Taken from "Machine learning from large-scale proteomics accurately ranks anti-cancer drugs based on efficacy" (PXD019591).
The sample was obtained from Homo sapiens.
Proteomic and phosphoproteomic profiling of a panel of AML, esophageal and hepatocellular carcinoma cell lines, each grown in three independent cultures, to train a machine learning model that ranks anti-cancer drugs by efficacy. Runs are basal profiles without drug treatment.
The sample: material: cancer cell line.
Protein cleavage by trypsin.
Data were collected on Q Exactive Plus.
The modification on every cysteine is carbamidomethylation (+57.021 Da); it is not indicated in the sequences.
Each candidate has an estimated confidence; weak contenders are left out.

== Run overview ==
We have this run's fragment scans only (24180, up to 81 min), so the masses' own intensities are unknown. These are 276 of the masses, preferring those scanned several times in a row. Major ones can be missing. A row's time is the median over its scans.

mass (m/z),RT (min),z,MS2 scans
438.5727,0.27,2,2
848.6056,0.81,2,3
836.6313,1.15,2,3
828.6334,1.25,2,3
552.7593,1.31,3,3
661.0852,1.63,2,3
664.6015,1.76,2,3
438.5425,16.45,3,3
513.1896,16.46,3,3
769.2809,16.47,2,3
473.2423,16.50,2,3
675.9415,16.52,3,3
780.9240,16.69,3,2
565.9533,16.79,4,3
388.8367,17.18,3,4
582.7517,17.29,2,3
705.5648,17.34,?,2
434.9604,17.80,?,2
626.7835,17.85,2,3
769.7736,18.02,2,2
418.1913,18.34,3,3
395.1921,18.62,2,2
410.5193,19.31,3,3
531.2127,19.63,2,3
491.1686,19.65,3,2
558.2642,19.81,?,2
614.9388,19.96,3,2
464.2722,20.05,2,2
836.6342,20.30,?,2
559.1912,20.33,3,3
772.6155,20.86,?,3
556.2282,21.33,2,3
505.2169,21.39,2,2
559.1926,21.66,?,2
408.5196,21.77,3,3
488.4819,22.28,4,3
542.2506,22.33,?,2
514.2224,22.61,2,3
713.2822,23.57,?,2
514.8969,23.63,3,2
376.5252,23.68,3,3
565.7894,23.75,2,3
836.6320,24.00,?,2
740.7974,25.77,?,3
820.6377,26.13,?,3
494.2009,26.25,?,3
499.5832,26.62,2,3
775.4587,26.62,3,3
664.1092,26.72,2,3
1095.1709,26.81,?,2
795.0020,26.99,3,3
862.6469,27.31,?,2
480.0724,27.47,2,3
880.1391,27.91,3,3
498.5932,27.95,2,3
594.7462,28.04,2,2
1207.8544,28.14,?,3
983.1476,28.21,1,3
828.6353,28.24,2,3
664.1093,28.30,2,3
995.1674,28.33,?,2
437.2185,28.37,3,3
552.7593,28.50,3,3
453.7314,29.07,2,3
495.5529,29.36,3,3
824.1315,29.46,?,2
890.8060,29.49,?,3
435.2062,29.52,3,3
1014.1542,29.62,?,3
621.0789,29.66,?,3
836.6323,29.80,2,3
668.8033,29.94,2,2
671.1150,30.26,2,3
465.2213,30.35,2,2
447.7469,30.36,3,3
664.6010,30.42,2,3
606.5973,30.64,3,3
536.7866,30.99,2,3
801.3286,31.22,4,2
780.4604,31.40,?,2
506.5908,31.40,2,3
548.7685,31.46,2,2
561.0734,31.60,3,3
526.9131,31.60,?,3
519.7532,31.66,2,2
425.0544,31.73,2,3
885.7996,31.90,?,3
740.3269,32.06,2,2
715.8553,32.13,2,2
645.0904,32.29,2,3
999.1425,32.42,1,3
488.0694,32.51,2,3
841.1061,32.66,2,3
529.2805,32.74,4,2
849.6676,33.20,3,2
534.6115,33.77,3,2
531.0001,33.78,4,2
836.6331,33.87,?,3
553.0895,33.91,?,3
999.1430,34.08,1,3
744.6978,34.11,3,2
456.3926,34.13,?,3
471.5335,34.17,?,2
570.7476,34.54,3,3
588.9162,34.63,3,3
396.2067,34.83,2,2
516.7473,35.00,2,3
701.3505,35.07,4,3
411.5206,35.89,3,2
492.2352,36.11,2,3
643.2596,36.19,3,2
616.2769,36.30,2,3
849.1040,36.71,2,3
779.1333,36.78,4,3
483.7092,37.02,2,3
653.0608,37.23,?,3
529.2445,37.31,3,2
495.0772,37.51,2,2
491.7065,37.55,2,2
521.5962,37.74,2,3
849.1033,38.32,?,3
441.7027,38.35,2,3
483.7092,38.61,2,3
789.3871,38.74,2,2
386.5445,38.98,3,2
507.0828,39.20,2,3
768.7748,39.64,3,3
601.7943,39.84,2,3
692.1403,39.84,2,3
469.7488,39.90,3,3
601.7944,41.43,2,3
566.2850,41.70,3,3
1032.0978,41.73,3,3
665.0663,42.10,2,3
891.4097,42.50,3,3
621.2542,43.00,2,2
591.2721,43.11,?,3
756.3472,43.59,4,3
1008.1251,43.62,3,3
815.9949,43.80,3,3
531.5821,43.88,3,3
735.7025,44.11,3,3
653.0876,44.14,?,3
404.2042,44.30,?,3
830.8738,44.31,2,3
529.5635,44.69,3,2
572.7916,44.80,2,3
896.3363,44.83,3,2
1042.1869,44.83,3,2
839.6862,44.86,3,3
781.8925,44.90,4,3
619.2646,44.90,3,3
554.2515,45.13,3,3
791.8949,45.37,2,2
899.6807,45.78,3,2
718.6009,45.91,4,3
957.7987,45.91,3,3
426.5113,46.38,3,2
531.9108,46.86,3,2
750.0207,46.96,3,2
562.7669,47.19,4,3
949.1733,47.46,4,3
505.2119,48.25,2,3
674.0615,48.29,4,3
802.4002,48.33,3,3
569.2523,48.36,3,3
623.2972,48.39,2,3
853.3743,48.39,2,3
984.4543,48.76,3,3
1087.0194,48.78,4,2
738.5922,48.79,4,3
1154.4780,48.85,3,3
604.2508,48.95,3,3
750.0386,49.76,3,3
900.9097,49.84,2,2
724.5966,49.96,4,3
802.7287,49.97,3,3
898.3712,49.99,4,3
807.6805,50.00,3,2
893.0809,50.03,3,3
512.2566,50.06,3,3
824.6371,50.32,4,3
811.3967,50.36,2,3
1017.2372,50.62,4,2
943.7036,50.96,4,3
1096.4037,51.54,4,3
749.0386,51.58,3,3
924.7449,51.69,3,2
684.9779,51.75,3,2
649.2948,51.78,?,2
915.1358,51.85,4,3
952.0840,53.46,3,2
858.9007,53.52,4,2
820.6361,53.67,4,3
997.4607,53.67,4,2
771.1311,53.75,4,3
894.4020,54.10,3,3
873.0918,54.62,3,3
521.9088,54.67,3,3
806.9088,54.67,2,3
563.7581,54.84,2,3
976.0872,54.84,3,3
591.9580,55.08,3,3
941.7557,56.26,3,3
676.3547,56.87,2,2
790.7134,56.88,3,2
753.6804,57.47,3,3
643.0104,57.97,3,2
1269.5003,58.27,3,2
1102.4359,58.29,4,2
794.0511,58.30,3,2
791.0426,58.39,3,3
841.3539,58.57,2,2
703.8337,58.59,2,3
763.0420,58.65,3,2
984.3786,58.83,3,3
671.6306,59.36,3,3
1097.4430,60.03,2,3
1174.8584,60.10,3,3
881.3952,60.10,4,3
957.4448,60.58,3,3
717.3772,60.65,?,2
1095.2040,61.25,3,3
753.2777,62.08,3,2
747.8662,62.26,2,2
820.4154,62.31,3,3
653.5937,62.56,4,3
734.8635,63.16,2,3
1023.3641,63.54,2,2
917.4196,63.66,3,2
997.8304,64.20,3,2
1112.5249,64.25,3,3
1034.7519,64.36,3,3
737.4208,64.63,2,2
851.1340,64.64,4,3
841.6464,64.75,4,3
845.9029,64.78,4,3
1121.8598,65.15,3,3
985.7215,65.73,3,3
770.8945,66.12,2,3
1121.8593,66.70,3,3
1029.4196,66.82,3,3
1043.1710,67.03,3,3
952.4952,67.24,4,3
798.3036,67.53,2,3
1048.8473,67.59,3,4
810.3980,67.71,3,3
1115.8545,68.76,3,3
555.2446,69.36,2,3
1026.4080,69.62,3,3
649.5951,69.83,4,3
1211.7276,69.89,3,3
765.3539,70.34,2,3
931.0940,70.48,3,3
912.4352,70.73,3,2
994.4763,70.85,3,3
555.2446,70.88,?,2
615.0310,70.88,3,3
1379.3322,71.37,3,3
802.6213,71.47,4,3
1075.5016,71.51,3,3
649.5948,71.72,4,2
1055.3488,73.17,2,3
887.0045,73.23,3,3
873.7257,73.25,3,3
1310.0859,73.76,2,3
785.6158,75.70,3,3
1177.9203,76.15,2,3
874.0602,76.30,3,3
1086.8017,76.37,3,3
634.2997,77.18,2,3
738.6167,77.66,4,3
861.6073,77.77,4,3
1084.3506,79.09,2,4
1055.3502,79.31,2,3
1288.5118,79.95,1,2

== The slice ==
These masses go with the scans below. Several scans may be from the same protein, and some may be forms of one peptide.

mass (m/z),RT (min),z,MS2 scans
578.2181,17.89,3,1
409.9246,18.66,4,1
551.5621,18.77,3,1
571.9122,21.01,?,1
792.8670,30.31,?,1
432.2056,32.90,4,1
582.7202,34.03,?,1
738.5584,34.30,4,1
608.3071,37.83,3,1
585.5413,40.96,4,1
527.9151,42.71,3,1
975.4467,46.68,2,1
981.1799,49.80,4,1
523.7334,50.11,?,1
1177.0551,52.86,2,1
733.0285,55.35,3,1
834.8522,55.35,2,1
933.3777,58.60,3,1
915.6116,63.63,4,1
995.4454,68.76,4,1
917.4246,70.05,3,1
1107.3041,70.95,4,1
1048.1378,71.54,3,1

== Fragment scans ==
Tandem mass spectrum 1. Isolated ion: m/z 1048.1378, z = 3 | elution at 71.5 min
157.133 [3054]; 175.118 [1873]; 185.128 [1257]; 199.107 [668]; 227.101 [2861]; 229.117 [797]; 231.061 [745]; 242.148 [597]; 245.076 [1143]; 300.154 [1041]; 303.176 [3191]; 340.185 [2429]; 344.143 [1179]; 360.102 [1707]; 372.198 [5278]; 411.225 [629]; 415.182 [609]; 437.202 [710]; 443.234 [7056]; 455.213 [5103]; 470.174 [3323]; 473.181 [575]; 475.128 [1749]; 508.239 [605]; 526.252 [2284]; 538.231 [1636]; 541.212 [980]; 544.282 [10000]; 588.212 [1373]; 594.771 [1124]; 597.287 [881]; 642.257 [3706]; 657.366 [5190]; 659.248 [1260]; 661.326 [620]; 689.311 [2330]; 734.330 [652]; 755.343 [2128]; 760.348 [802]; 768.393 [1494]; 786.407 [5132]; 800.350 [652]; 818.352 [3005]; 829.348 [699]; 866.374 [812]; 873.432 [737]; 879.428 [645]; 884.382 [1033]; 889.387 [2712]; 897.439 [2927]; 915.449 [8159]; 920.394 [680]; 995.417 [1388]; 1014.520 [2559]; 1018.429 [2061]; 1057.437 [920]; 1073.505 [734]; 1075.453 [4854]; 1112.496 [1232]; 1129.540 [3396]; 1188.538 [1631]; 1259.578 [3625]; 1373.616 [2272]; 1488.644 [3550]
Peak identities: 175.12 [y1+] | 303.18 [y2+] | 470.17 [y3+] | 541.21 [y4+] | 642.26 [y5+] | 755.34 [y6+] | 884.38 [y7+] | 1112.50 [y9+] | 185.13 [b2+] | 411.23 [b4+] | 873.43 [b8+] | 1073.51 [b10+] | 1259.58 [b12+] | 372.20 [y3-H3PO4+] | 443.23 [y4-H3PO4+] | 544.28 [y5-H3PO4+] | 657.37 [y6-H3PO4+] | 786.41 [y7-H3PO4+] | 866.37 [y7-H2O+] | 915.45 [y8-H3PO4+] | 995.42 [y8-H2O+] | 1014.52 [y9-H3PO4+] | 1129.54 [y10-H3PO4+] | 1373.62 [y12-H3PO4+] | 1488.64 [y13-H3PO4+] | 157.13 [a2+] | 199.11 [int(PE-CO)] | 227.10 [int(PE)] | 229.12 [int(LD)] | 231.06 [int(DD)] | 242.15 [int(GLA)] | 245.08 [int(DE)] | 300.15 [int(LDA)] | 340.19 [int(IPE)] | 344.14 [int(LDD)] | 360.10 [int(DDE)] | 415.18 [int(ALDD)] | 455.21 [int(PELD)] | 475.13 [int(DDED)] | 526.25 [int(PELDA)] | 689.31 [int(PELDAY)]
Best hit: AIPELDAYEAEGLALDDEDVEELTAS(ph)QR
Probability: 98%
From: DNA replication licensing factor MCM2 (MCM2, P49736)

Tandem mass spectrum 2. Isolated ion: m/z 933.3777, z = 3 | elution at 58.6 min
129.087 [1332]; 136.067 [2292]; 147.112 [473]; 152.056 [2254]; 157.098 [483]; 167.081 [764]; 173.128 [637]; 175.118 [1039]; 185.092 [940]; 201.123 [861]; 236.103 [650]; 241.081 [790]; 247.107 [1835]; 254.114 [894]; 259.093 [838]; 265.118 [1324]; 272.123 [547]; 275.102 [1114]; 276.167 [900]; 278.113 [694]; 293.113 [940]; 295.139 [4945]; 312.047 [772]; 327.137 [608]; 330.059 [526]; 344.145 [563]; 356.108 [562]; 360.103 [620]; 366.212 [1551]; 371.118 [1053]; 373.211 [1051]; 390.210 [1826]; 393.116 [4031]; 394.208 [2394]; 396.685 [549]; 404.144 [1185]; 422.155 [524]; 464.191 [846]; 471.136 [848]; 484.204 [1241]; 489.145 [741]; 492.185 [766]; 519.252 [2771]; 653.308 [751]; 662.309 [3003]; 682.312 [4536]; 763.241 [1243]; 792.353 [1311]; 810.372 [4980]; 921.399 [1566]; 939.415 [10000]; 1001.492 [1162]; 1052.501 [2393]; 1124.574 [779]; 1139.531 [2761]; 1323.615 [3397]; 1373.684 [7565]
Peak identities: 175.12 [y1+] | 276.17 [y2+] | 390.21 [y3+] | 519.25 [y4+] | 682.31 [y5+] | 810.37 [y6+] | 939.42 [y7+] | 1052.50 [y8+] | 1139.53 [y9+] | 1323.62 [y11+] | 662.31 [y11++] | 293.11 [b2+] | 422.16 [b3+] | 396.69 [y6-H2O++] | 921.40 [y7-H2O+] | 653.31 [y11-H2O++] | 275.10 [b2-H2O+] | 404.14 [b3-H2O+] | 763.24 [b6-H2O+] | 265.12 [a2+] | 157.10 [int(PS-CO)] | 167.08 [int(PS-H2O)] | 173.13 [int(SI-CO)] | 185.09 [int(PS)] | 201.12 [int(SI)] | 241.08 [int(EE-H2O)] | 254.11 [int(PSS-H2O)] | 259.09 [int(EE)] | 272.12 [int(PSS)] | 344.15 [int(DDI)] | 360.10 [int(EDD)] | 489.15 [int(EEDD)]
Best hit: EYEEDDILAS(ph)DDPSSIEQYENTR
Probability: 98%
From: Trimethylguanosine synthase (TGS1, Q96RS0)

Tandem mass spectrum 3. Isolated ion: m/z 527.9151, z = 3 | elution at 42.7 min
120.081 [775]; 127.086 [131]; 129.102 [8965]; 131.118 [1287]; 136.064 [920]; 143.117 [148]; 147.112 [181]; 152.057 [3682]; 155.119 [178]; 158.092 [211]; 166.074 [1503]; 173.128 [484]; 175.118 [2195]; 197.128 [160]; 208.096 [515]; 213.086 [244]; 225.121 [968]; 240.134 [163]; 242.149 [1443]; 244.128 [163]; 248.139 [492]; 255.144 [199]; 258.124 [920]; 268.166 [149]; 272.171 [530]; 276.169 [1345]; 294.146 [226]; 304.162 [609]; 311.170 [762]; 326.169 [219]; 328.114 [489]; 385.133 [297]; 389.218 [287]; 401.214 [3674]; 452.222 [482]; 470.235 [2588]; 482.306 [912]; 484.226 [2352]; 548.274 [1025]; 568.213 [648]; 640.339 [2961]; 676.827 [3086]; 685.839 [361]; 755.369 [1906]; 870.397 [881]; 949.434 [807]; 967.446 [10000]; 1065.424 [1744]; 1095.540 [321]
Peak identities: 175.12 [y1+] | 304.16 [y2+] | 401.21 [y3+] | 568.21 [y4+] | 1065.42 [y9+] | 242.15 [b2+] | 389.22 [b3+] | 158.09 [y1-NH3+] | 470.24 [y4-H3PO4+] | 640.34 [y6-H3PO4+] | 755.37 [y7-H3PO4+] | 870.40 [y8-H3PO4+] | 967.45 [y9-H3PO4+] | 484.23 [y9-H3PO4++] | 1095.54 [y10-H3PO4+] | 548.27 [y10-H3PO4++] | 685.84 [y12-H3PO4++] | 225.12 [b2-NH3+] | 213.09 [int(PD)] | 276.17 [int(FK)] | 328.11 [int(PDD)] | 385.13 [int(PDDG)] | 120.08 [imm. F]
Best hit: IQFKPDDGIS(ph)PER
Probability: 99%
From: Far upstream element-binding protein 3 (FUBP3, Q96I24)

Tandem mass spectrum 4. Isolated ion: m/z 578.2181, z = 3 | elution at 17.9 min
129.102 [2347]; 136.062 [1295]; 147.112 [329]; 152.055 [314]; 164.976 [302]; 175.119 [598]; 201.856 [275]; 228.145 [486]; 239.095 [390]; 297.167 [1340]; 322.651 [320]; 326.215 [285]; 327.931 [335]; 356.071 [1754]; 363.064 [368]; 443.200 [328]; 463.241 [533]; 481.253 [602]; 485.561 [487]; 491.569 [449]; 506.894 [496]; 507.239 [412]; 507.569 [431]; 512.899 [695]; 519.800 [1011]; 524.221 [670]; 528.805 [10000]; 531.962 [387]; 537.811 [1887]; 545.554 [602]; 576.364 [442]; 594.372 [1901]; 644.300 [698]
Peak identities: 147.11 [y1+] | 507.24 [y5+] | 644.30 [y6+] | 322.65 [y6++] | 524.22 [y9++] | 129.10 [y1-H2O+] | 545.55 [precursor-H3PO4+++]
Best hit: KM(ox)S(ph)QDS(ph)VHHTSGDK
Probability: 90%
From: Src kinase-associated phosphoprotein 2 (SKAP2, O75563)

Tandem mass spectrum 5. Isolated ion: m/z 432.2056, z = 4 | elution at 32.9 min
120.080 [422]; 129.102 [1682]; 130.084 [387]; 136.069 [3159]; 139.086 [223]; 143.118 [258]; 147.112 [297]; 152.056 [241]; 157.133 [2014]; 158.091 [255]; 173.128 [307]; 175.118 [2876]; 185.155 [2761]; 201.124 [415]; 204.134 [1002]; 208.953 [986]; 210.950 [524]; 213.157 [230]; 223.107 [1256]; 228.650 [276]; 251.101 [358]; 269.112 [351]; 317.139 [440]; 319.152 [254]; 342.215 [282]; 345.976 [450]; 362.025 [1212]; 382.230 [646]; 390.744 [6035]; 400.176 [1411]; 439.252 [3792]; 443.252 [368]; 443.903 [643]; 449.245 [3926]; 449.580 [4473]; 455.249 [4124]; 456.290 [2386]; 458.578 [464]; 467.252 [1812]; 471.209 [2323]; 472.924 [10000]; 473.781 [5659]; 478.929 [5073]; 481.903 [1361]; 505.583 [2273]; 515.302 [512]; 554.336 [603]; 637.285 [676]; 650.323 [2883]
Peak identities: 175.12 [y1+] | 456.29 [y4+] | 228.65 [y4++] | 342.22 [y6++] | 390.74 [y7++] | 158.09 [y1-NH3+] | 382.23 [y7-NH3++] | 473.78 [y9-H3PO4++] | 157.13 [a2+]
Best hit: LACRT(ph)PS(ph)PARPALR
Probability: 90%
From: DNA replication factor Cdt1 (CDT1, Q9H211)

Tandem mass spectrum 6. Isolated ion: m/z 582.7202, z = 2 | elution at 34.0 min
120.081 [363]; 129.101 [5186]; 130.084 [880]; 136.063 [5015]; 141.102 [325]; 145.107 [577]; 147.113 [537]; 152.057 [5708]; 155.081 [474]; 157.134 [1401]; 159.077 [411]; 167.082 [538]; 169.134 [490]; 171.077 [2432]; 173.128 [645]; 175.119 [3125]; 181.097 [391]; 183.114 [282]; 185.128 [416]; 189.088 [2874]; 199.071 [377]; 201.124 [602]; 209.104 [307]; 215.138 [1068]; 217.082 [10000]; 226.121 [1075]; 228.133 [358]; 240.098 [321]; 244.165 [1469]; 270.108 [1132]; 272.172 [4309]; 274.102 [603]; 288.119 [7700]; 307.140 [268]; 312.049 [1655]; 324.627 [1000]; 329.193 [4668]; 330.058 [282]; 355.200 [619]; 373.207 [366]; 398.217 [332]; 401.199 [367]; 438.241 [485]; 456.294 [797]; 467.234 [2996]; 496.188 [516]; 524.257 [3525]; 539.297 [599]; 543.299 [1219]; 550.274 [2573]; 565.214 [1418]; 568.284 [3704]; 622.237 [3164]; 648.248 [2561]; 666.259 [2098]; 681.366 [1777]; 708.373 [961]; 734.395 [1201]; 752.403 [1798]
Peak identities: 175.12 [y1+] | 329.19 [y3+] | 496.19 [y4+] | 217.08 [b2+] | 288.12 [b3+] | 401.20 [b4+] | 398.22 [y4-H3PO4+] | 565.21 [y5-H3PO4+] | 666.26 [y6-H3PO4+] | 199.07 [b2-H2O+] | 270.11 [b3-H2O+] | 189.09 [a2+] | 373.21 [a4+]
Best hit: TDALTS(ph)S(ph)PGR
Probability: 85%
Runners-up: TDALT(ph)SS(ph)PGR [15%]
From: DNA replication licensing factor MCM2 (MCM2, P49736)

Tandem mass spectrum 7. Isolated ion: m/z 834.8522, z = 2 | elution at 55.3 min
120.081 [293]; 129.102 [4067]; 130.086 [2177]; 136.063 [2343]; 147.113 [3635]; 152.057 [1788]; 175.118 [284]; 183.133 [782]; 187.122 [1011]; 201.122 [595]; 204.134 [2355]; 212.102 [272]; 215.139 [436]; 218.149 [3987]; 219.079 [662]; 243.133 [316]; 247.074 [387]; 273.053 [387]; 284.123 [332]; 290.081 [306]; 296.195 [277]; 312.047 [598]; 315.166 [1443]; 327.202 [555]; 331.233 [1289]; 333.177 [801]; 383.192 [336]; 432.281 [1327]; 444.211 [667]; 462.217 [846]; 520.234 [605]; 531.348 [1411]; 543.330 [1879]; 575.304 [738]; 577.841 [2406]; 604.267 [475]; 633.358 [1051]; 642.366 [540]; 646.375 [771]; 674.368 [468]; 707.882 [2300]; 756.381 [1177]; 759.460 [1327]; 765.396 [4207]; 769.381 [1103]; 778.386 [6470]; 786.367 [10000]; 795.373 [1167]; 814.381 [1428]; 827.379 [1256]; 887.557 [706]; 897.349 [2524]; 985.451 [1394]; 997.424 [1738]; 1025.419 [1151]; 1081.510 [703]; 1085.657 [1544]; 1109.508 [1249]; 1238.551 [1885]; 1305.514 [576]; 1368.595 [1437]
Peak identities: 147.11 [y1+] | 204.13 [y2+] | 333.18 [y3+] | 462.22 [y4+] | 575.30 [y5+] | 674.37 [y6+] | 129.10 [y1-H2O+] | 130.09 [y1-NH3+] | 315.17 [y3-H2O+] | 444.21 [y4-H2O+] | 520.23 [b4-H3PO4+] | 897.35 [b7-H3PO4+] | 1109.51 [b9-H3PO4+] | 1238.55 [b10-H3PO4+] | 120.08 [imm. F]
Best hit: RMYS(ph)FDDVLEEGK
Probability: 99%
From: LIM domain only protein 7 (LMO7, Q8WWI1)

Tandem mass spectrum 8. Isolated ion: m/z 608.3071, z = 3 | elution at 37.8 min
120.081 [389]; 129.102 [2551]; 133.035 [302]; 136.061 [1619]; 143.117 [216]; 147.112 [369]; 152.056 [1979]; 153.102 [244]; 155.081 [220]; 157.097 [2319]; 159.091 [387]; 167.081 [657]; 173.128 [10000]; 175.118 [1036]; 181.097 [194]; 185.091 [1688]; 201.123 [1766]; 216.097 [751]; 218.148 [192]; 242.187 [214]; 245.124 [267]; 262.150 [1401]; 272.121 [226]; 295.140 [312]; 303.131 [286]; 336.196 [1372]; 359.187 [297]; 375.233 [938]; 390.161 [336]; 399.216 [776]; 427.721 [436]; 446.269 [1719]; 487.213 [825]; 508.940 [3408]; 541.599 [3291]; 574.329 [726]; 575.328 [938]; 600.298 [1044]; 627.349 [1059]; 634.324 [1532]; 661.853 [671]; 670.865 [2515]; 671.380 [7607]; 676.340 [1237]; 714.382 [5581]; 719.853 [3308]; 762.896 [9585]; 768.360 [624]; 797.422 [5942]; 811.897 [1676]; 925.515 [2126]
Peak identities: 175.12 [y1+] | 262.15 [y2+] | 375.23 [y3+] | 446.27 [y4+] | 574.33 [y5+] | 671.38 [y6+] | 336.20 [y6++] | 676.34 [y12++] | 719.85 [y13++] | 811.90 [y15++] | 541.60 [y15+++] | 201.12 [b2+] | 245.12 [y2-NH3+] | 797.42 [y8-H3PO4+] | 399.22 [y8-H3PO4++] | 925.52 [y9-H3PO4+] | 627.35 [y12-H3PO4++] | 670.87 [y13-H3PO4++] | 714.38 [y14-H3PO4++] | 173.13 [a2+] | 157.10 [int(PS-CO)] | 167.08 [int(PS-H2O)] | 185.09 [int(PS)] | 216.10 [int(SQ)] | 242.19 [int(LK)] | 272.12 [int(PSS)] | 303.13 [int(SSQ)] | 390.16 [int(SSSQ)] | 487.21 [int(PSSSQ)] | 600.30 [int(PSSSQL)]
Best hit: SLPSSSQLKGS(ph)PQAISR
Probability: 99%
From: Protein ELYS (AHCTF1, Q8WYP5)

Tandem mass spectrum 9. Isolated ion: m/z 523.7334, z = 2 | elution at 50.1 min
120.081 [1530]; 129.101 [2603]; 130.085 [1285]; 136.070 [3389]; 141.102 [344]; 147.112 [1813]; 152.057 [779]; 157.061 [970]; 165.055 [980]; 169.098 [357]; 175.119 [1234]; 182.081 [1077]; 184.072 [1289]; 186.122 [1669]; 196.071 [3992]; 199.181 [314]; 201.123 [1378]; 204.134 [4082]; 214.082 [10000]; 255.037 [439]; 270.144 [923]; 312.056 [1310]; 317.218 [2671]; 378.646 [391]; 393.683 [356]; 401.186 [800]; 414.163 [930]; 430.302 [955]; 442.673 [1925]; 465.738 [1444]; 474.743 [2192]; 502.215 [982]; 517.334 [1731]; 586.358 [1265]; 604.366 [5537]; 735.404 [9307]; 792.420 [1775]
Peak identities: 147.11 [y1+] | 204.13 [y2+] | 317.22 [y3+] | 430.30 [y4+] | 517.33 [y5+] | 604.37 [y6+] | 735.40 [y7+] | 792.42 [y8+] | 255.04 [b2+] | 312.06 [b3+] | 129.10 [y1-H2O+] | 130.09 [y1-NH3+] | 186.12 [y2-H2O+] | 586.36 [y6-H2O+] | 157.06 [b2-H3PO4+] | 214.08 [b3-H3PO4+] | 474.74 [precursor-H3PO4++] | 201.12 [int(SL)]
Best hit: SS(ph)GMSSLLGK
Probability: 55%
Runners-up: S(ph)SGMSSLLGK [40%]
From: Craniofacial development protein 1 (CFDP1, Q9UEE9)

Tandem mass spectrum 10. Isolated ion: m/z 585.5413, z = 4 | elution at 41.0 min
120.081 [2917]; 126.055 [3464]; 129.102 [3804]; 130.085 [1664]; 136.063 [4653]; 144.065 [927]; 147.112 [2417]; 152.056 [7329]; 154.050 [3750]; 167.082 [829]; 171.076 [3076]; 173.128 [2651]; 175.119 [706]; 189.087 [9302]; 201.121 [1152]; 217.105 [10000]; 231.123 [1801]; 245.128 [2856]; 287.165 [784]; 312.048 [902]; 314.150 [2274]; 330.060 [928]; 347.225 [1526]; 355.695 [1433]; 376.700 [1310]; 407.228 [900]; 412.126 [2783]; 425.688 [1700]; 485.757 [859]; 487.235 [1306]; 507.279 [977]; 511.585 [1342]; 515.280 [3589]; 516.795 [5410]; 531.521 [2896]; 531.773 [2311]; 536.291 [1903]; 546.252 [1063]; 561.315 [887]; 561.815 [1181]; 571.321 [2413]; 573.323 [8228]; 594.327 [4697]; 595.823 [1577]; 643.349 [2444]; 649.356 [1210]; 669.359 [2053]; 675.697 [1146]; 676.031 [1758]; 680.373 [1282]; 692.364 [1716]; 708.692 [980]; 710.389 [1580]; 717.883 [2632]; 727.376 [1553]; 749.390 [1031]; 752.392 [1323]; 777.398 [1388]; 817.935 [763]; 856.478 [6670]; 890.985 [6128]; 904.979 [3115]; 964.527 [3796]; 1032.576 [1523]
Peak identities: 147.11 [y1+] | 347.23 [y3+] | 573.32 [y5+] | 287.17 [y5++] | 710.39 [y6+] | 355.70 [y6++] | 1032.58 [y9+] | 516.80 [y9++] | 856.48 [y15++] | 571.32 [y15+++] | 531.52 [y18++++] | 129.10 [y1-H2O+] | 130.09 [y1-NH3+] | 692.36 [y6-H2O+] | 890.99 [y16-H3PO4++] | 964.53 [y17-H3PO4++] | 189.09 [a2+] | 412.13 [int(PFS(ph))] | 680.37 [int(PSLRPE)] | 120.08 [imm. F] | 531.77 [y18++++ isotope]
Best hit: SEPFS(ph)PSLRPEPPKHPESIK
Probability: 85%
Runners-up: anything else [15%]
From: Bromodomain-containing protein 4 (BRD4, O60885)

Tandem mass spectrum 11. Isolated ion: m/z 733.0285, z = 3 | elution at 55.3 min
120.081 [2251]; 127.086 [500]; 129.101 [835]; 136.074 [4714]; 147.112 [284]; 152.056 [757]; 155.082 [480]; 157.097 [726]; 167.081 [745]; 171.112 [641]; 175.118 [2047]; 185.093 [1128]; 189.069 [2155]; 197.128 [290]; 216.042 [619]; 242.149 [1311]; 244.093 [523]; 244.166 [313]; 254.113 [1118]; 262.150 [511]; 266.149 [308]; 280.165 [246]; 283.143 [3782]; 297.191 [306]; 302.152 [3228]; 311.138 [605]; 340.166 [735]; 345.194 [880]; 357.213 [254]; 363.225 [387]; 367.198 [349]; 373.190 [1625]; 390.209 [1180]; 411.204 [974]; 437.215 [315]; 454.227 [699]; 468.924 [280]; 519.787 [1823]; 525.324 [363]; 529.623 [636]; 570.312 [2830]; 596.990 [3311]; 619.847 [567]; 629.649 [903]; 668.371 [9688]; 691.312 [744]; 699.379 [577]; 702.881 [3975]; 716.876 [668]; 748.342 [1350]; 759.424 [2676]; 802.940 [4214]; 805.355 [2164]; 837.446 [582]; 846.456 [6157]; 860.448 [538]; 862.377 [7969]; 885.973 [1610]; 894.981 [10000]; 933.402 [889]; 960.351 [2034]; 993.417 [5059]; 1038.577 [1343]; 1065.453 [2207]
Peak identities: 175.12 [y1+] | 525.32 [y4+] | 363.23 [y6++] | 1038.58 [y9+] | 519.79 [y9++] | 570.31 [y10++] | 619.85 [y11++] | 668.37 [y12++] | 629.65 [y17+++] | 311.14 [b2+] | 837.45 [y7-NH3+] | 702.88 [y13-H3PO4++] | 759.42 [y14-H3PO4++] | 802.94 [y15-H3PO4++] | 846.46 [y16-H3PO4++] | 894.98 [y17-H3PO4++] | 283.14 [a2+] | 157.10 [int(PS-CO)] | 167.08 [int(PS-H2O)] | 185.09 [int(PS)] | 197.13 [int(PV)] | 120.08 [imm. F] | 136.07 [imm. Y]
Best hit: YFPSSLS(ph)PVTPSESLPRPR
Probability: 99%
From: CXXC-type zinc finger protein 1 (CXXC1, Q9P0U4)

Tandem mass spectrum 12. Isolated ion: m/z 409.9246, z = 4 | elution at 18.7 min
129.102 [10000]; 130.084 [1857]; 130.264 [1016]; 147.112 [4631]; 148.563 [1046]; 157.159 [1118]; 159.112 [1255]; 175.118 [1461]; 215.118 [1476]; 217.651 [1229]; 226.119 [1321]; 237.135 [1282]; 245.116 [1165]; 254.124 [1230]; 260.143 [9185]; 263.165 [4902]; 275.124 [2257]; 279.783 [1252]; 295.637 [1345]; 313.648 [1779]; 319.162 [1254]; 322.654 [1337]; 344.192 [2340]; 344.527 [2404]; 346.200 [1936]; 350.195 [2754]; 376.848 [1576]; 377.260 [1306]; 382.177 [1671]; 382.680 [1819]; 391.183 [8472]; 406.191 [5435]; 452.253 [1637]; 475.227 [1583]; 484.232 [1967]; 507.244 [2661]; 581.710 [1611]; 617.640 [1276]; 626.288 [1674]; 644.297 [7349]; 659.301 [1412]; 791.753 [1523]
Against scan 4, the neutral mass is about 95.96 Da lighter. Shared peaks include that scan's y1+, y5+, y6+ and y6++.
Peak identities: 147.11 [y1+] | 319.16 [y3+] | 406.19 [y4+] | 507.24 [y5+] | 254.12 [y5++] | 644.30 [y6+] | 322.65 [y6++] | 391.18 [y7++] | 484.23 [y9++] | 260.14 [b2+] | 129.10 [y1-H2O+] | 130.08 [y1-NH3+] | 245.12 [y2-NH3+] | 626.29 [y6-H2O+] | 313.65 [y6-H2O++] | 382.18 [y7-H2O++] | 475.23 [y9-H2O++] | 237.14 [int(VH)] | 275.12 [int(HH)]
Best hit: KMS(ph)QDSVHHTSGDK
Probability: 85%
Runners-up: KMSQDS(ph)VHHTSGDK [10%]
From: Src kinase-associated phosphoprotein 2 (SKAP2, O75563)

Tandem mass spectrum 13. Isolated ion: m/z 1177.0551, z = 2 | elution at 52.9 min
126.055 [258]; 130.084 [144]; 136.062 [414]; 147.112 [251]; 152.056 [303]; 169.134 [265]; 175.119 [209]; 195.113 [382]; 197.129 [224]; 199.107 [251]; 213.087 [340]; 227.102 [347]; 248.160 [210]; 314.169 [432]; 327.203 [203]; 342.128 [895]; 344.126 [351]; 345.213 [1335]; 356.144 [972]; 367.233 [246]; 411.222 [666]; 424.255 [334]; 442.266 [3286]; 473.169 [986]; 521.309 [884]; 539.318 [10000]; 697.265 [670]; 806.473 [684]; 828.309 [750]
Peak identities: 147.11 [y1+] | 248.16 [y2+] | 345.21 [y3+] | 442.27 [y4+] | 539.32 [y5+] | 806.47 [y8+] | 344.13 [b3+] | 473.17 [b4+] | 828.31 [b7+] | 130.08 [y1-NH3+] | 327.20 [y3-H2O+] | 424.26 [y4-H2O+] | 521.31 [y5-H2O+] | 169.13 [int(PV-CO)] | 195.11 [int(PP)] | 197.13 [int(PV)] | 199.11 [int(PT)] | 213.09 [int(PD)] | 227.10 [int(EP)] | 342.13 [int(PDE)] | 356.14 [int(EPE)] | 367.23 [int(PVVA)] | 697.27 [int(PDEPEE)]
Best hit: MPDEPEEPVVAVSS(ph)PAVPPPTK
Probability: 70%
Runners-up: MPDEPEEPVVAVS(ph)SPAVPPPTK [20%]
From: Bromodomain-containing protein 4 (BRD4, O60885)

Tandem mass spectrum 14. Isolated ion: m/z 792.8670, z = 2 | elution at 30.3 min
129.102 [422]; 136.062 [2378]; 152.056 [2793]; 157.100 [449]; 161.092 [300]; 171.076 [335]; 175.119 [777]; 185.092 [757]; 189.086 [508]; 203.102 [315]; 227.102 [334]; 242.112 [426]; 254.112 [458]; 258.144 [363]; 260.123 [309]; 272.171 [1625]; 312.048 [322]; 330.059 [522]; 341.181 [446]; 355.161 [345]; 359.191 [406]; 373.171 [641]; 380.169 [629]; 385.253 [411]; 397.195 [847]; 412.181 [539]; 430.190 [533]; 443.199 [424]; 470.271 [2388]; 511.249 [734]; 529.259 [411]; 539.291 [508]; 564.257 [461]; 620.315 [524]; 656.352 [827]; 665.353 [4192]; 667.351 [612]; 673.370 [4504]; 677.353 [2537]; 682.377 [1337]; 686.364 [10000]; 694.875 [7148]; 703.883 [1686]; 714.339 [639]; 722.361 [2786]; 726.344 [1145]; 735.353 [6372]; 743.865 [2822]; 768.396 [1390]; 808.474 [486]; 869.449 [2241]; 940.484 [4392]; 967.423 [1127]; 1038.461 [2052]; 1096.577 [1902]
Peak identities: 175.12 [y1+] | 272.17 [y2+] | 470.27 [y4+] | 967.42 [y8+] | 1038.46 [y9+] | 189.09 [b2+] | 539.29 [y5-H3PO4+] | 667.35 [y6-H3PO4+] | 768.40 [y7-H3PO4+] | 869.45 [y8-H3PO4+] | 940.48 [y9-H3PO4+] | 1096.58 [y11-H3PO4+] | 171.08 [b2-H2O+] | 373.17 [b4-H2O+] | 430.19 [b5-H2O+] | 529.26 [b6-H2O+] | 161.09 [a2+] | 242.11 [int(TTG-H2O)] | 258.14 [int(TGV)] | 260.12 [int(TTG)] | 359.19 [int(TTGV)]
Best hit: TSTTGVATTQS(ph)PTPR
Probability: 98%
From: LIM domain only protein 7 (LMO7, Q8WWI1)

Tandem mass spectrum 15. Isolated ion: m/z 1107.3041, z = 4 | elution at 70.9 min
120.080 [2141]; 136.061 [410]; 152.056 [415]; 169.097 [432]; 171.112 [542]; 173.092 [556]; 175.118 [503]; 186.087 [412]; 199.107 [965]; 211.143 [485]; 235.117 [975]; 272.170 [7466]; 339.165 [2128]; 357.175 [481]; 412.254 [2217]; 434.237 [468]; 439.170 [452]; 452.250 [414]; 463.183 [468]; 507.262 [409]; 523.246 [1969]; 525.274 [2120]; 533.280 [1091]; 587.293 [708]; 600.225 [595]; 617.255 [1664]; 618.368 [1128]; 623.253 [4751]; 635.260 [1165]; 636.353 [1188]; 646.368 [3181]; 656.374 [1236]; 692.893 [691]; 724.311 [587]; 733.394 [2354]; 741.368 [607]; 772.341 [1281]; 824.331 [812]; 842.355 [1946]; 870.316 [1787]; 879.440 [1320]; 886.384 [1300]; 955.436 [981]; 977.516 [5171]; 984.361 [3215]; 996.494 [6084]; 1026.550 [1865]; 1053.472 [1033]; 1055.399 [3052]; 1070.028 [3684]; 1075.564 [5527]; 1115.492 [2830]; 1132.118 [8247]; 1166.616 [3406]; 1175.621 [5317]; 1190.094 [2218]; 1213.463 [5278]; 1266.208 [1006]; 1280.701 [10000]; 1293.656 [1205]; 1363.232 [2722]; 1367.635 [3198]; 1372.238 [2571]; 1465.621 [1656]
Peak identities: nothing assigned
Best hit: no reliable match

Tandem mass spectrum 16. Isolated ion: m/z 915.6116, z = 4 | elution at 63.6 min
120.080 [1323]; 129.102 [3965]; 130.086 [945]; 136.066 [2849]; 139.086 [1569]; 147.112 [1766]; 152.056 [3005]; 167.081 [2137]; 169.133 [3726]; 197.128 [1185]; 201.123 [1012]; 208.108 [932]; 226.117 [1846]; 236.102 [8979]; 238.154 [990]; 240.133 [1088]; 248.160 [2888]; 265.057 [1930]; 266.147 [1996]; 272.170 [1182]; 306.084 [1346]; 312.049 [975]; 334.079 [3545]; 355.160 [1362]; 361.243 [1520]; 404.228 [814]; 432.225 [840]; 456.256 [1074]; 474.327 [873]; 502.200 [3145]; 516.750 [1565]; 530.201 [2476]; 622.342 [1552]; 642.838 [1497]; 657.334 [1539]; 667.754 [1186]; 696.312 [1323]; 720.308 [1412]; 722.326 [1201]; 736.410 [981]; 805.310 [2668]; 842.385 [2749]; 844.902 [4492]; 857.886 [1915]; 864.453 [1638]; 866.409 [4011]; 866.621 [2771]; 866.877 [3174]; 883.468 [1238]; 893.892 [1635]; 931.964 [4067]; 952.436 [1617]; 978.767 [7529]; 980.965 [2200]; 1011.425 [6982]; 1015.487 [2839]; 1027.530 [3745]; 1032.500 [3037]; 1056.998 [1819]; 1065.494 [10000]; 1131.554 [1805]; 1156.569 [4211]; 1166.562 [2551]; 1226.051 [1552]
Peak identities: 147.11 [y1+] | 248.16 [y2+] | 361.24 [y3+] | 474.33 [y4+] | 736.41 [y6+] | 864.45 [y7+] | 1027.53 [y8+] | 1156.57 [y9+] | 642.84 [y10++] | 952.44 [y15++] | 1065.49 [y17++] | 1011.43 [y24+++] | 265.06 [b2+] | 129.10 [y1-H2O+] | 130.09 [y1-NH3+] | 1057.00 [y17-NH3++] | 1226.05 [y20-H3PO4++] | 167.08 [b2-H3PO4+] | 334.08 [b3-H3PO4+] | 530.20 [b5-H3PO4+] | 355.16 [int(PQE)]
Best hit: S(ph)PS(ph)PVPQEEHS(ph)DPEMTEEEKEYQMMLLTK
Probability: 98%
From: Arginine/serine-rich protein PNISR (PNISR, Q8TF01)

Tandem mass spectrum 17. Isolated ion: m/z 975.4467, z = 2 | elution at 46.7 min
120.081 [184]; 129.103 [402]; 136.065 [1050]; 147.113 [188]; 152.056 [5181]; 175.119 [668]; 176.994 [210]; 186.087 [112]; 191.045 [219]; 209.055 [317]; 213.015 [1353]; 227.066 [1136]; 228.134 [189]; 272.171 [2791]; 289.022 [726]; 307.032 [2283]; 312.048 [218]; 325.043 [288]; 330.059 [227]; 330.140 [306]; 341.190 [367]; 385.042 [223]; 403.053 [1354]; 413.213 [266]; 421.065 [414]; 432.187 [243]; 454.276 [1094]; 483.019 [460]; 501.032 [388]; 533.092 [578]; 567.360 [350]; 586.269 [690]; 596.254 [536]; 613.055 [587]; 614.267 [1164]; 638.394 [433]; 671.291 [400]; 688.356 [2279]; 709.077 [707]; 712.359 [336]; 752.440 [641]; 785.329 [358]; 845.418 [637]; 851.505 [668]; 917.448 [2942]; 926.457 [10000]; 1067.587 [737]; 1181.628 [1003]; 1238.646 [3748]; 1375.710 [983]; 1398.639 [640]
Peak identities: 175.12 [y1+] | 272.17 [y2+] | 330.14 [b4+] | 614.27 [b6+] | 671.29 [b7+] | 785.33 [b8+] | 1398.64 [b14+] | 341.19 [y3-H3PO4+] | 454.28 [y4-H3PO4+] | 567.36 [y5-H3PO4+] | 638.39 [y6-H3PO4+] | 752.44 [y7-H3PO4+] | 851.51 [y8-H3PO4+] | 1067.59 [y10-H3PO4+] | 1181.63 [y11-H3PO4+] | 1238.65 [y12-H3PO4+] | 1375.71 [y13-H3PO4+] | 688.36 [y13-H3PO4++] | 596.25 [b6-H2O+] | 586.27 [a6+] | 926.46 [precursor-H3PO4++] | 186.09 [int(GQ)] | 120.08 [imm. F]
Best hit: SGQGFHGNSEVNAILS(ph)PR
Probability: 99%
From: Pumilio homolog 2 (PUM2, Q8TB72)

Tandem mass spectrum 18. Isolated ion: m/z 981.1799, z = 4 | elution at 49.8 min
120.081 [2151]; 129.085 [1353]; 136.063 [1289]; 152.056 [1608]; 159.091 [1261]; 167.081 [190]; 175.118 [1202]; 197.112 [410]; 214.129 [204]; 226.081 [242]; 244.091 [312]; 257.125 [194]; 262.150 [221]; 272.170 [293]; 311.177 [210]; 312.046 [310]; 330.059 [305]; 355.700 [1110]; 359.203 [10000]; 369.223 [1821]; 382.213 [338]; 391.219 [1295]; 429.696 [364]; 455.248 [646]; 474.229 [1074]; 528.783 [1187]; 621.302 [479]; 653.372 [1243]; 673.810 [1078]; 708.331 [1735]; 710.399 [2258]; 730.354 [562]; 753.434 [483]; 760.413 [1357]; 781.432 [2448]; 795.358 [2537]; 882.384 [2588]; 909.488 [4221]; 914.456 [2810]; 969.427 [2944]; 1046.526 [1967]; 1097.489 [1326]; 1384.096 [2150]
Peak identities: 175.12 [y1+] | 262.15 [y2+] | 359.20 [y3+] | 474.23 [y4+] | 621.30 [y5+] | 708.33 [y6+] | 795.36 [y7+] | 969.43 [y9+] | 1097.49 [y10+] | 214.13 [b2+] | 653.37 [b7+] | 710.40 [b8+] | 355.70 [b8++] | 781.43 [b9+] | 391.22 [b9++] | 909.49 [b10+] | 455.25 [b10++] | 528.78 [b11++] | 914.46 [b19++] | 753.43 [a9+] | 244.09 [int(DQ)] | 257.13 [int(GAQ)] | 120.08 [imm. F] | 159.09 [imm. W]
Best hit: GRPASLAGAQFGGSGLEDRPSSGSWGS(ph)GDQSSSSFDPSR
Probability: 25%
Runners-up: GRPASLAGAQFGGSGLEDRPSSGS(ph)WGSGDQSSSSFDPSR [25%]; GRPASLAGAQFGGSGLEDRPSS(ph)GSWGSGDQSSSSFDPSR [25%]; GRPASLAGAQFGGSGLEDRPS(ph)SGSWGSGDQSSSSFDPSR [20%]
From: Transcription factor E2-alpha (TCF3, P15923)

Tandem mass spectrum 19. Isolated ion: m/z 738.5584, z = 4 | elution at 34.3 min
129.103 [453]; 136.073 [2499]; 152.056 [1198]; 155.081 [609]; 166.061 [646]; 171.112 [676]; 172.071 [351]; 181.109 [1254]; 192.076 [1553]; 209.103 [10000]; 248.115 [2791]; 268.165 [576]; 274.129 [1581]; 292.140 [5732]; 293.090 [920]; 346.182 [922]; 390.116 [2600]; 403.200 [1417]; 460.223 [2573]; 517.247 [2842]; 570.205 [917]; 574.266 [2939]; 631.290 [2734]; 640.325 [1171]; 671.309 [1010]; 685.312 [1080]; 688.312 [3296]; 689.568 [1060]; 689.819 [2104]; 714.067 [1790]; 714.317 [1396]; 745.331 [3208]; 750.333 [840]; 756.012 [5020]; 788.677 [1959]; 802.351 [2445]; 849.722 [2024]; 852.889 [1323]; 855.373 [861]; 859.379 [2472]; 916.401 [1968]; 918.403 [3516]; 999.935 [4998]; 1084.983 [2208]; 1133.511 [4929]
Peak identities: 346.18 [y4+] | 403.20 [y5+] | 460.22 [y6+] | 517.25 [y7+] | 574.27 [y8+] | 631.29 [y9+] | 688.31 [y10+] | 745.33 [y11+] | 802.35 [y12+] | 859.38 [y13+] | 916.40 [y14+] | 788.68 [y28+++] | 209.10 [b2+] | 390.12 [b3+] | 855.37 [b8+] | 852.89 [y23-H3PO4++] | 918.40 [y24-H3PO4++] | 999.94 [y25-H3PO4++] | 1084.98 [y27-H3PO4++] | 1133.51 [y28-H3PO4++] | 292.14 [b3-H3PO4+] | 570.21 [b5-H2O+] | 181.11 [a2+] | 714.07 [precursor-H3PO4++++] | 155.08 [int(PG)] | 171.11 [int(GI)] | 172.07 [int(GGG)] | 268.17 [int(PGI)] | 136.07 [imm. Y] | 714.32 [precursor-H3PO4++++ isotope]
Best hit: AHT(ph)PTPGIYMGRPTHS(ph)GGGGGGGGGGGGGGGGR
Probability: 65%
Runners-up: AHT(ph)PTPGIYMGRPT(ph)HSGGGGGGGGGGGGGGGGR [30%]
From: Transformer-2 protein homolog alpha (TRA2A, Q13595)

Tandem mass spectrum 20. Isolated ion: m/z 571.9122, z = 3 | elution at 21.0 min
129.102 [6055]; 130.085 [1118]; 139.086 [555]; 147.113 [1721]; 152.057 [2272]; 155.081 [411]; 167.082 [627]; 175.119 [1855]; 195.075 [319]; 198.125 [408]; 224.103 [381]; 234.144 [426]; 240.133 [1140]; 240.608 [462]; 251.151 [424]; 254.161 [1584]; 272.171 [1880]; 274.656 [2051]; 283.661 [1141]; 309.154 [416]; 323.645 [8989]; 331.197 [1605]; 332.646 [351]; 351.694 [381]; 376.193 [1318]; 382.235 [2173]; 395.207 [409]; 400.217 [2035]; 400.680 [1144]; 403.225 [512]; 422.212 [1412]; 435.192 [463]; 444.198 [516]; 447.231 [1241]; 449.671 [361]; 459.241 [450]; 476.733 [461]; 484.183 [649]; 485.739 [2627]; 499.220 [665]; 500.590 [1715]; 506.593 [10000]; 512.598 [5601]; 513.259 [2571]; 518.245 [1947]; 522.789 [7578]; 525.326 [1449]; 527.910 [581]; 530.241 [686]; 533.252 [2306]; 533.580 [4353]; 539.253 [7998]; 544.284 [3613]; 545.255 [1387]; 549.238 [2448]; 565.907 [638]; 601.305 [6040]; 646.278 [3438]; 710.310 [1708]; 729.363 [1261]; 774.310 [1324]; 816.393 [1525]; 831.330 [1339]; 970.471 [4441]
Peak identities: 175.12 [y1+] | 376.19 [y4+] | 447.23 [y5+] | 544.28 [y6+] | 601.31 [y7+] | 729.36 [y8+] | 816.39 [y9+] | 970.47 [y11+] | 485.74 [y11++] | 240.61 [b3++] | 449.67 [b7++] | 476.73 [y11-H2O++] | 382.24 [b3-H3PO4+] | 646.28 [b5-H3PO4+] | 323.65 [b5-H3PO4++] | 400.68 [b7-H3PO4++] | 444.20 [b8-H3PO4++] | 484.18 [b8-H2O++] | 539.25 [precursor-H3PO4+++] | 565.91 [precursor-H2O+++]
Best hit: RRS(ph)PS(ph)PGSQGPAGSGR
Probability: 99%
From: Isoform 4 of RNA polymerase II subunit A C-terminal domain phosphatase (CTDP1, Q9Y5B0-4)

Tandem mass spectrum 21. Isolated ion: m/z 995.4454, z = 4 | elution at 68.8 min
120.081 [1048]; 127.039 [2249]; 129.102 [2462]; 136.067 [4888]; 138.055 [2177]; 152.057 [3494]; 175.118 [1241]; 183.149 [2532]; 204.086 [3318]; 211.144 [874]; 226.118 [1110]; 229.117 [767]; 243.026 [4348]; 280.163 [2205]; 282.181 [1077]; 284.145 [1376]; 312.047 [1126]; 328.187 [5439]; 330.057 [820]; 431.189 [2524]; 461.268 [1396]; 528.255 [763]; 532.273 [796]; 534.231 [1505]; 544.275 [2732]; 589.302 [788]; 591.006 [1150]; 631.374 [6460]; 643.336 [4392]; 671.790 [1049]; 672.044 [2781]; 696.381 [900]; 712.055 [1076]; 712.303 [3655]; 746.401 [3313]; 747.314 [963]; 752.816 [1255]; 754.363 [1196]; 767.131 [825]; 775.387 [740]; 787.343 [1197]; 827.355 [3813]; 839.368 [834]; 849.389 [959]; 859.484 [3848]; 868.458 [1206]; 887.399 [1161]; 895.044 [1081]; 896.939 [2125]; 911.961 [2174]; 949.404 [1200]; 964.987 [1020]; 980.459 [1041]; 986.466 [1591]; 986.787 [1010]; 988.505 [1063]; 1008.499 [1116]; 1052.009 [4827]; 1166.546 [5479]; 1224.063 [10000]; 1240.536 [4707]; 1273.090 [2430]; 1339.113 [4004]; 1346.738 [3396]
Peak identities: 461.27 [y4+] | 631.37 [y6+] | 746.40 [y7+] | 859.48 [y8+] | 964.99 [y18++] | 1008.50 [y19++] | 1052.01 [y20++] | 1166.55 [y22++] | 1224.06 [y23++] | 849.39 [y24+++] | 1339.11 [y25++] | 328.19 [b3+] | 1240.54 [b34+++] | 129.10 [y1-H2O+] | 643.34 [b6-H3PO4+] | 183.15 [int(PI-CO)] | 211.14 [int(PI)] | 229.12 [int(DL)] | 120.08 [imm. F]
Best hit: VDLVS(ph)FPSS(ph)PIMVDNDSSGTSDKDHSEILDGISNIK
Probability: 60%
Runners-up: VDLVSFPS(ph)S(ph)PIMVDNDSSGTSDKDHSEILDGISNIK [15%]; VDLVS(ph)FPS(ph)SPIMVDNDSSGTSDKDHSEILDGISNIK [10%]
From: Trimethylguanosine synthase (TGS1, Q96RS0)

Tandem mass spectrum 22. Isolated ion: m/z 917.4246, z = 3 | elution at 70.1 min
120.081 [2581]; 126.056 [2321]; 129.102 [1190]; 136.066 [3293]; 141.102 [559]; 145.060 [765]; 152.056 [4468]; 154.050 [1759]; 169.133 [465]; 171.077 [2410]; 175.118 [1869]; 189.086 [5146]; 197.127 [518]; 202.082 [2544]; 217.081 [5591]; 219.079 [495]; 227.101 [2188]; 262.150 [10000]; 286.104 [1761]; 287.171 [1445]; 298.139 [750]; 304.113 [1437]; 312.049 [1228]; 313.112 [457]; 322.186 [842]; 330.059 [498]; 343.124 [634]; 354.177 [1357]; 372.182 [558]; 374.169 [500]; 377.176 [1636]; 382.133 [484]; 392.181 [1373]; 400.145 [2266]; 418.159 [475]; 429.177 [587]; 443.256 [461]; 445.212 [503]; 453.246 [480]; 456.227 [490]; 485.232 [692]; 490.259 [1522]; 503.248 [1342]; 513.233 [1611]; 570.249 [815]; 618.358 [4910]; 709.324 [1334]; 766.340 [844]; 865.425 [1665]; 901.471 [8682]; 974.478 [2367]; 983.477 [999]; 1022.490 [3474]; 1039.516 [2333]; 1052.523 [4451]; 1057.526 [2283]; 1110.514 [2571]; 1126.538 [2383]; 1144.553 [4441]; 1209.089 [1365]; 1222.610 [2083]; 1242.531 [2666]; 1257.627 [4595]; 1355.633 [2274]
Peak identities: 175.12 [y1+] | 262.15 [y2+] | 377.18 [y3+] | 490.26 [y4+] | 618.36 [y5+] | 901.47 [y8+] | 1242.53 [y11+] | 1110.51 [y20++] | 217.08 [b2+] | 304.11 [b3+] | 418.16 [b5+] | 1057.53 [y10-H3PO4+] | 1144.55 [y11-H3PO4+] | 983.48 [y18-H3PO4++] | 286.10 [b3-H2O+] | 343.12 [b4-H2O+] | 400.15 [b5-H2O+] | 513.23 [b6-H2O+] | 570.25 [b7-H2O+] | 189.09 [a2+] | 145.06 [int(SG)] | 202.08 [int(SGG)] | 219.08 [int(SM)] | 374.17 [int(VEY-H2O)] | 392.18 [int(VEY)]
Best hit: SESGGLGVSMVEYVLSSS(ph)PADKLDSR
Probability: 85%
Runners-up: SESGGLGVSMVEYVLSS(ph)SPADKLDSR [10%]
From: Pumilio homolog 2 (PUM2, Q8TB72)

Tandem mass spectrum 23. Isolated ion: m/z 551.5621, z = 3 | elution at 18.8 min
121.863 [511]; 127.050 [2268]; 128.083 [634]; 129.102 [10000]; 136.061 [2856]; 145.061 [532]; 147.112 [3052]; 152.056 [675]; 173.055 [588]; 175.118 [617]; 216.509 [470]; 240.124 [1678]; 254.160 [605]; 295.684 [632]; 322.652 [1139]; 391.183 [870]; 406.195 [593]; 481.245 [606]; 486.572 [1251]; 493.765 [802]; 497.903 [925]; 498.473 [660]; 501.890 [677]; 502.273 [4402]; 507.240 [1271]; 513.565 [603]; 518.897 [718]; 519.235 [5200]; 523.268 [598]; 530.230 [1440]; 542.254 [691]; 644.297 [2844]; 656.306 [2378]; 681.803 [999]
Peak identities: 147.11 [y1+] | 406.20 [y4+] | 507.24 [y5+] | 644.30 [y6+] | 322.65 [y6++] | 391.18 [y7++] | 129.10 [y1-H2O+] | 518.90 [precursor-H3PO4+++] | 530.23 [precursor-CH4SO+++]
Best hit: KM(ox)S(ph)QDSVHHTSGDK
Probability: 50%
Runners-up: KM(ox)SQDS(ph)VHHTSGDK [40%]
From: Src kinase-associated phosphoprotein 2 (SKAP2, O75563)

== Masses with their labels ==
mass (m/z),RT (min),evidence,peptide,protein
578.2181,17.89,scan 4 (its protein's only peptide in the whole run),KM(ox)S(ph)QDS(ph)VHHTSGDK,SKAP2 (rests on one peptide)
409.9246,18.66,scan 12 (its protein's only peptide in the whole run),KMS(ph)QDSVHHTSGDK (site uncertain),SKAP2 (rests on one peptide)
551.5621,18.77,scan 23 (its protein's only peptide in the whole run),KM(ox)S(ph)QDSVHHTSGDK (site uncertain),SKAP2 (rests on one peptide)
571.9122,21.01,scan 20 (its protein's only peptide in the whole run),RRS(ph)PS(ph)PGSQGPAGSGR,CTDP1 (rests on one peptide)
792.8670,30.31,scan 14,TSTTGVATTQS(ph)PTPR,LMO7
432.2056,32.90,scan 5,LACRT(ph)PS(ph)PARPALR,CDT1
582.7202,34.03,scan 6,TDALTS(ph)S(ph)PGR (site uncertain),MCM2
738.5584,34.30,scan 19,AHT(ph)PTPGIYMGRPTHS(ph)GGGGGGGGGGGGGGGGR (site uncertain),TRA2A
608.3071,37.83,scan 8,SLPSSSQLKGS(ph)PQAISR,AHCTF1
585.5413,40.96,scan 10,SEPFS(ph)PSLRPEPPKHPESIK,BRD4
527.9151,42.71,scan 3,IQFKPDDGIS(ph)PER,FUBP3
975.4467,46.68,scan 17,SGQGFHGNSEVNAILS(ph)PR,PUM2
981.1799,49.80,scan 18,GRPASLAGAQFGGSGLEDRPSSGSWGS(ph)GDQSSSSFDPSR (site uncertain),TCF3
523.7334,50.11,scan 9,SS(ph)GMSSLLGK (site uncertain),CFDP1
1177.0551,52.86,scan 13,MPDEPEEPVVAVSS(ph)PAVPPPTK (site uncertain),BRD4
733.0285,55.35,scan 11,YFPSSLS(ph)PVTPSESLPRPR,CXXC1
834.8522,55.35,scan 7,RMYS(ph)FDDVLEEGK,LMO7
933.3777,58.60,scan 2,EYEEDDILAS(ph)DDPSSIEQYENTR,TGS1
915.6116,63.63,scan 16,S(ph)PS(ph)PVPQEEHS(ph)DPEMTEEEKEYQMMLLTK,PNISR
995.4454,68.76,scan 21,VDLVS(ph)FPSS(ph)PIMVDNDSSGTSDKDHSEILDGISNIK (site uncertain),TGS1
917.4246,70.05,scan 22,SESGGLGVSMVEYVLSSS(ph)PADKLDSR (site uncertain),PUM2
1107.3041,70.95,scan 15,no label,-
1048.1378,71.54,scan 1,AIPELDAYEAEGLALDDEDVEELTAS(ph)QR,MCM2

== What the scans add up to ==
- Scans 1 and 6: 2 peptides of DNA replication licensing factor MCM2 (MCM2, P49736). These scans cover residues 35-44 and 83-110 of its 904 residues.
- Scans 2 and 21: 2 peptides of Trimethylguanosine synthase (TGS1, Q96RS0). These scans cover residues 145-167 and 290-325 of its 853 residues.
- Scans 7 and 14: 2 peptides of LIM domain only protein 7 (LMO7, Q8WWI1). These scans cover residues 802-814 and 1576-1590 of its 1683 residues.
- Scans 10 and 13: 2 peptides of Bromodomain-containing protein 4 (BRD4, O60885). These scans cover residues 457-478 and 1122-1141 of its 1362 residues.
- Scans 17 and 22: 2 peptides of Pumilio homolog 2 (PUM2, Q8TB72). These scans cover residues 67-110 of its 1066 residues.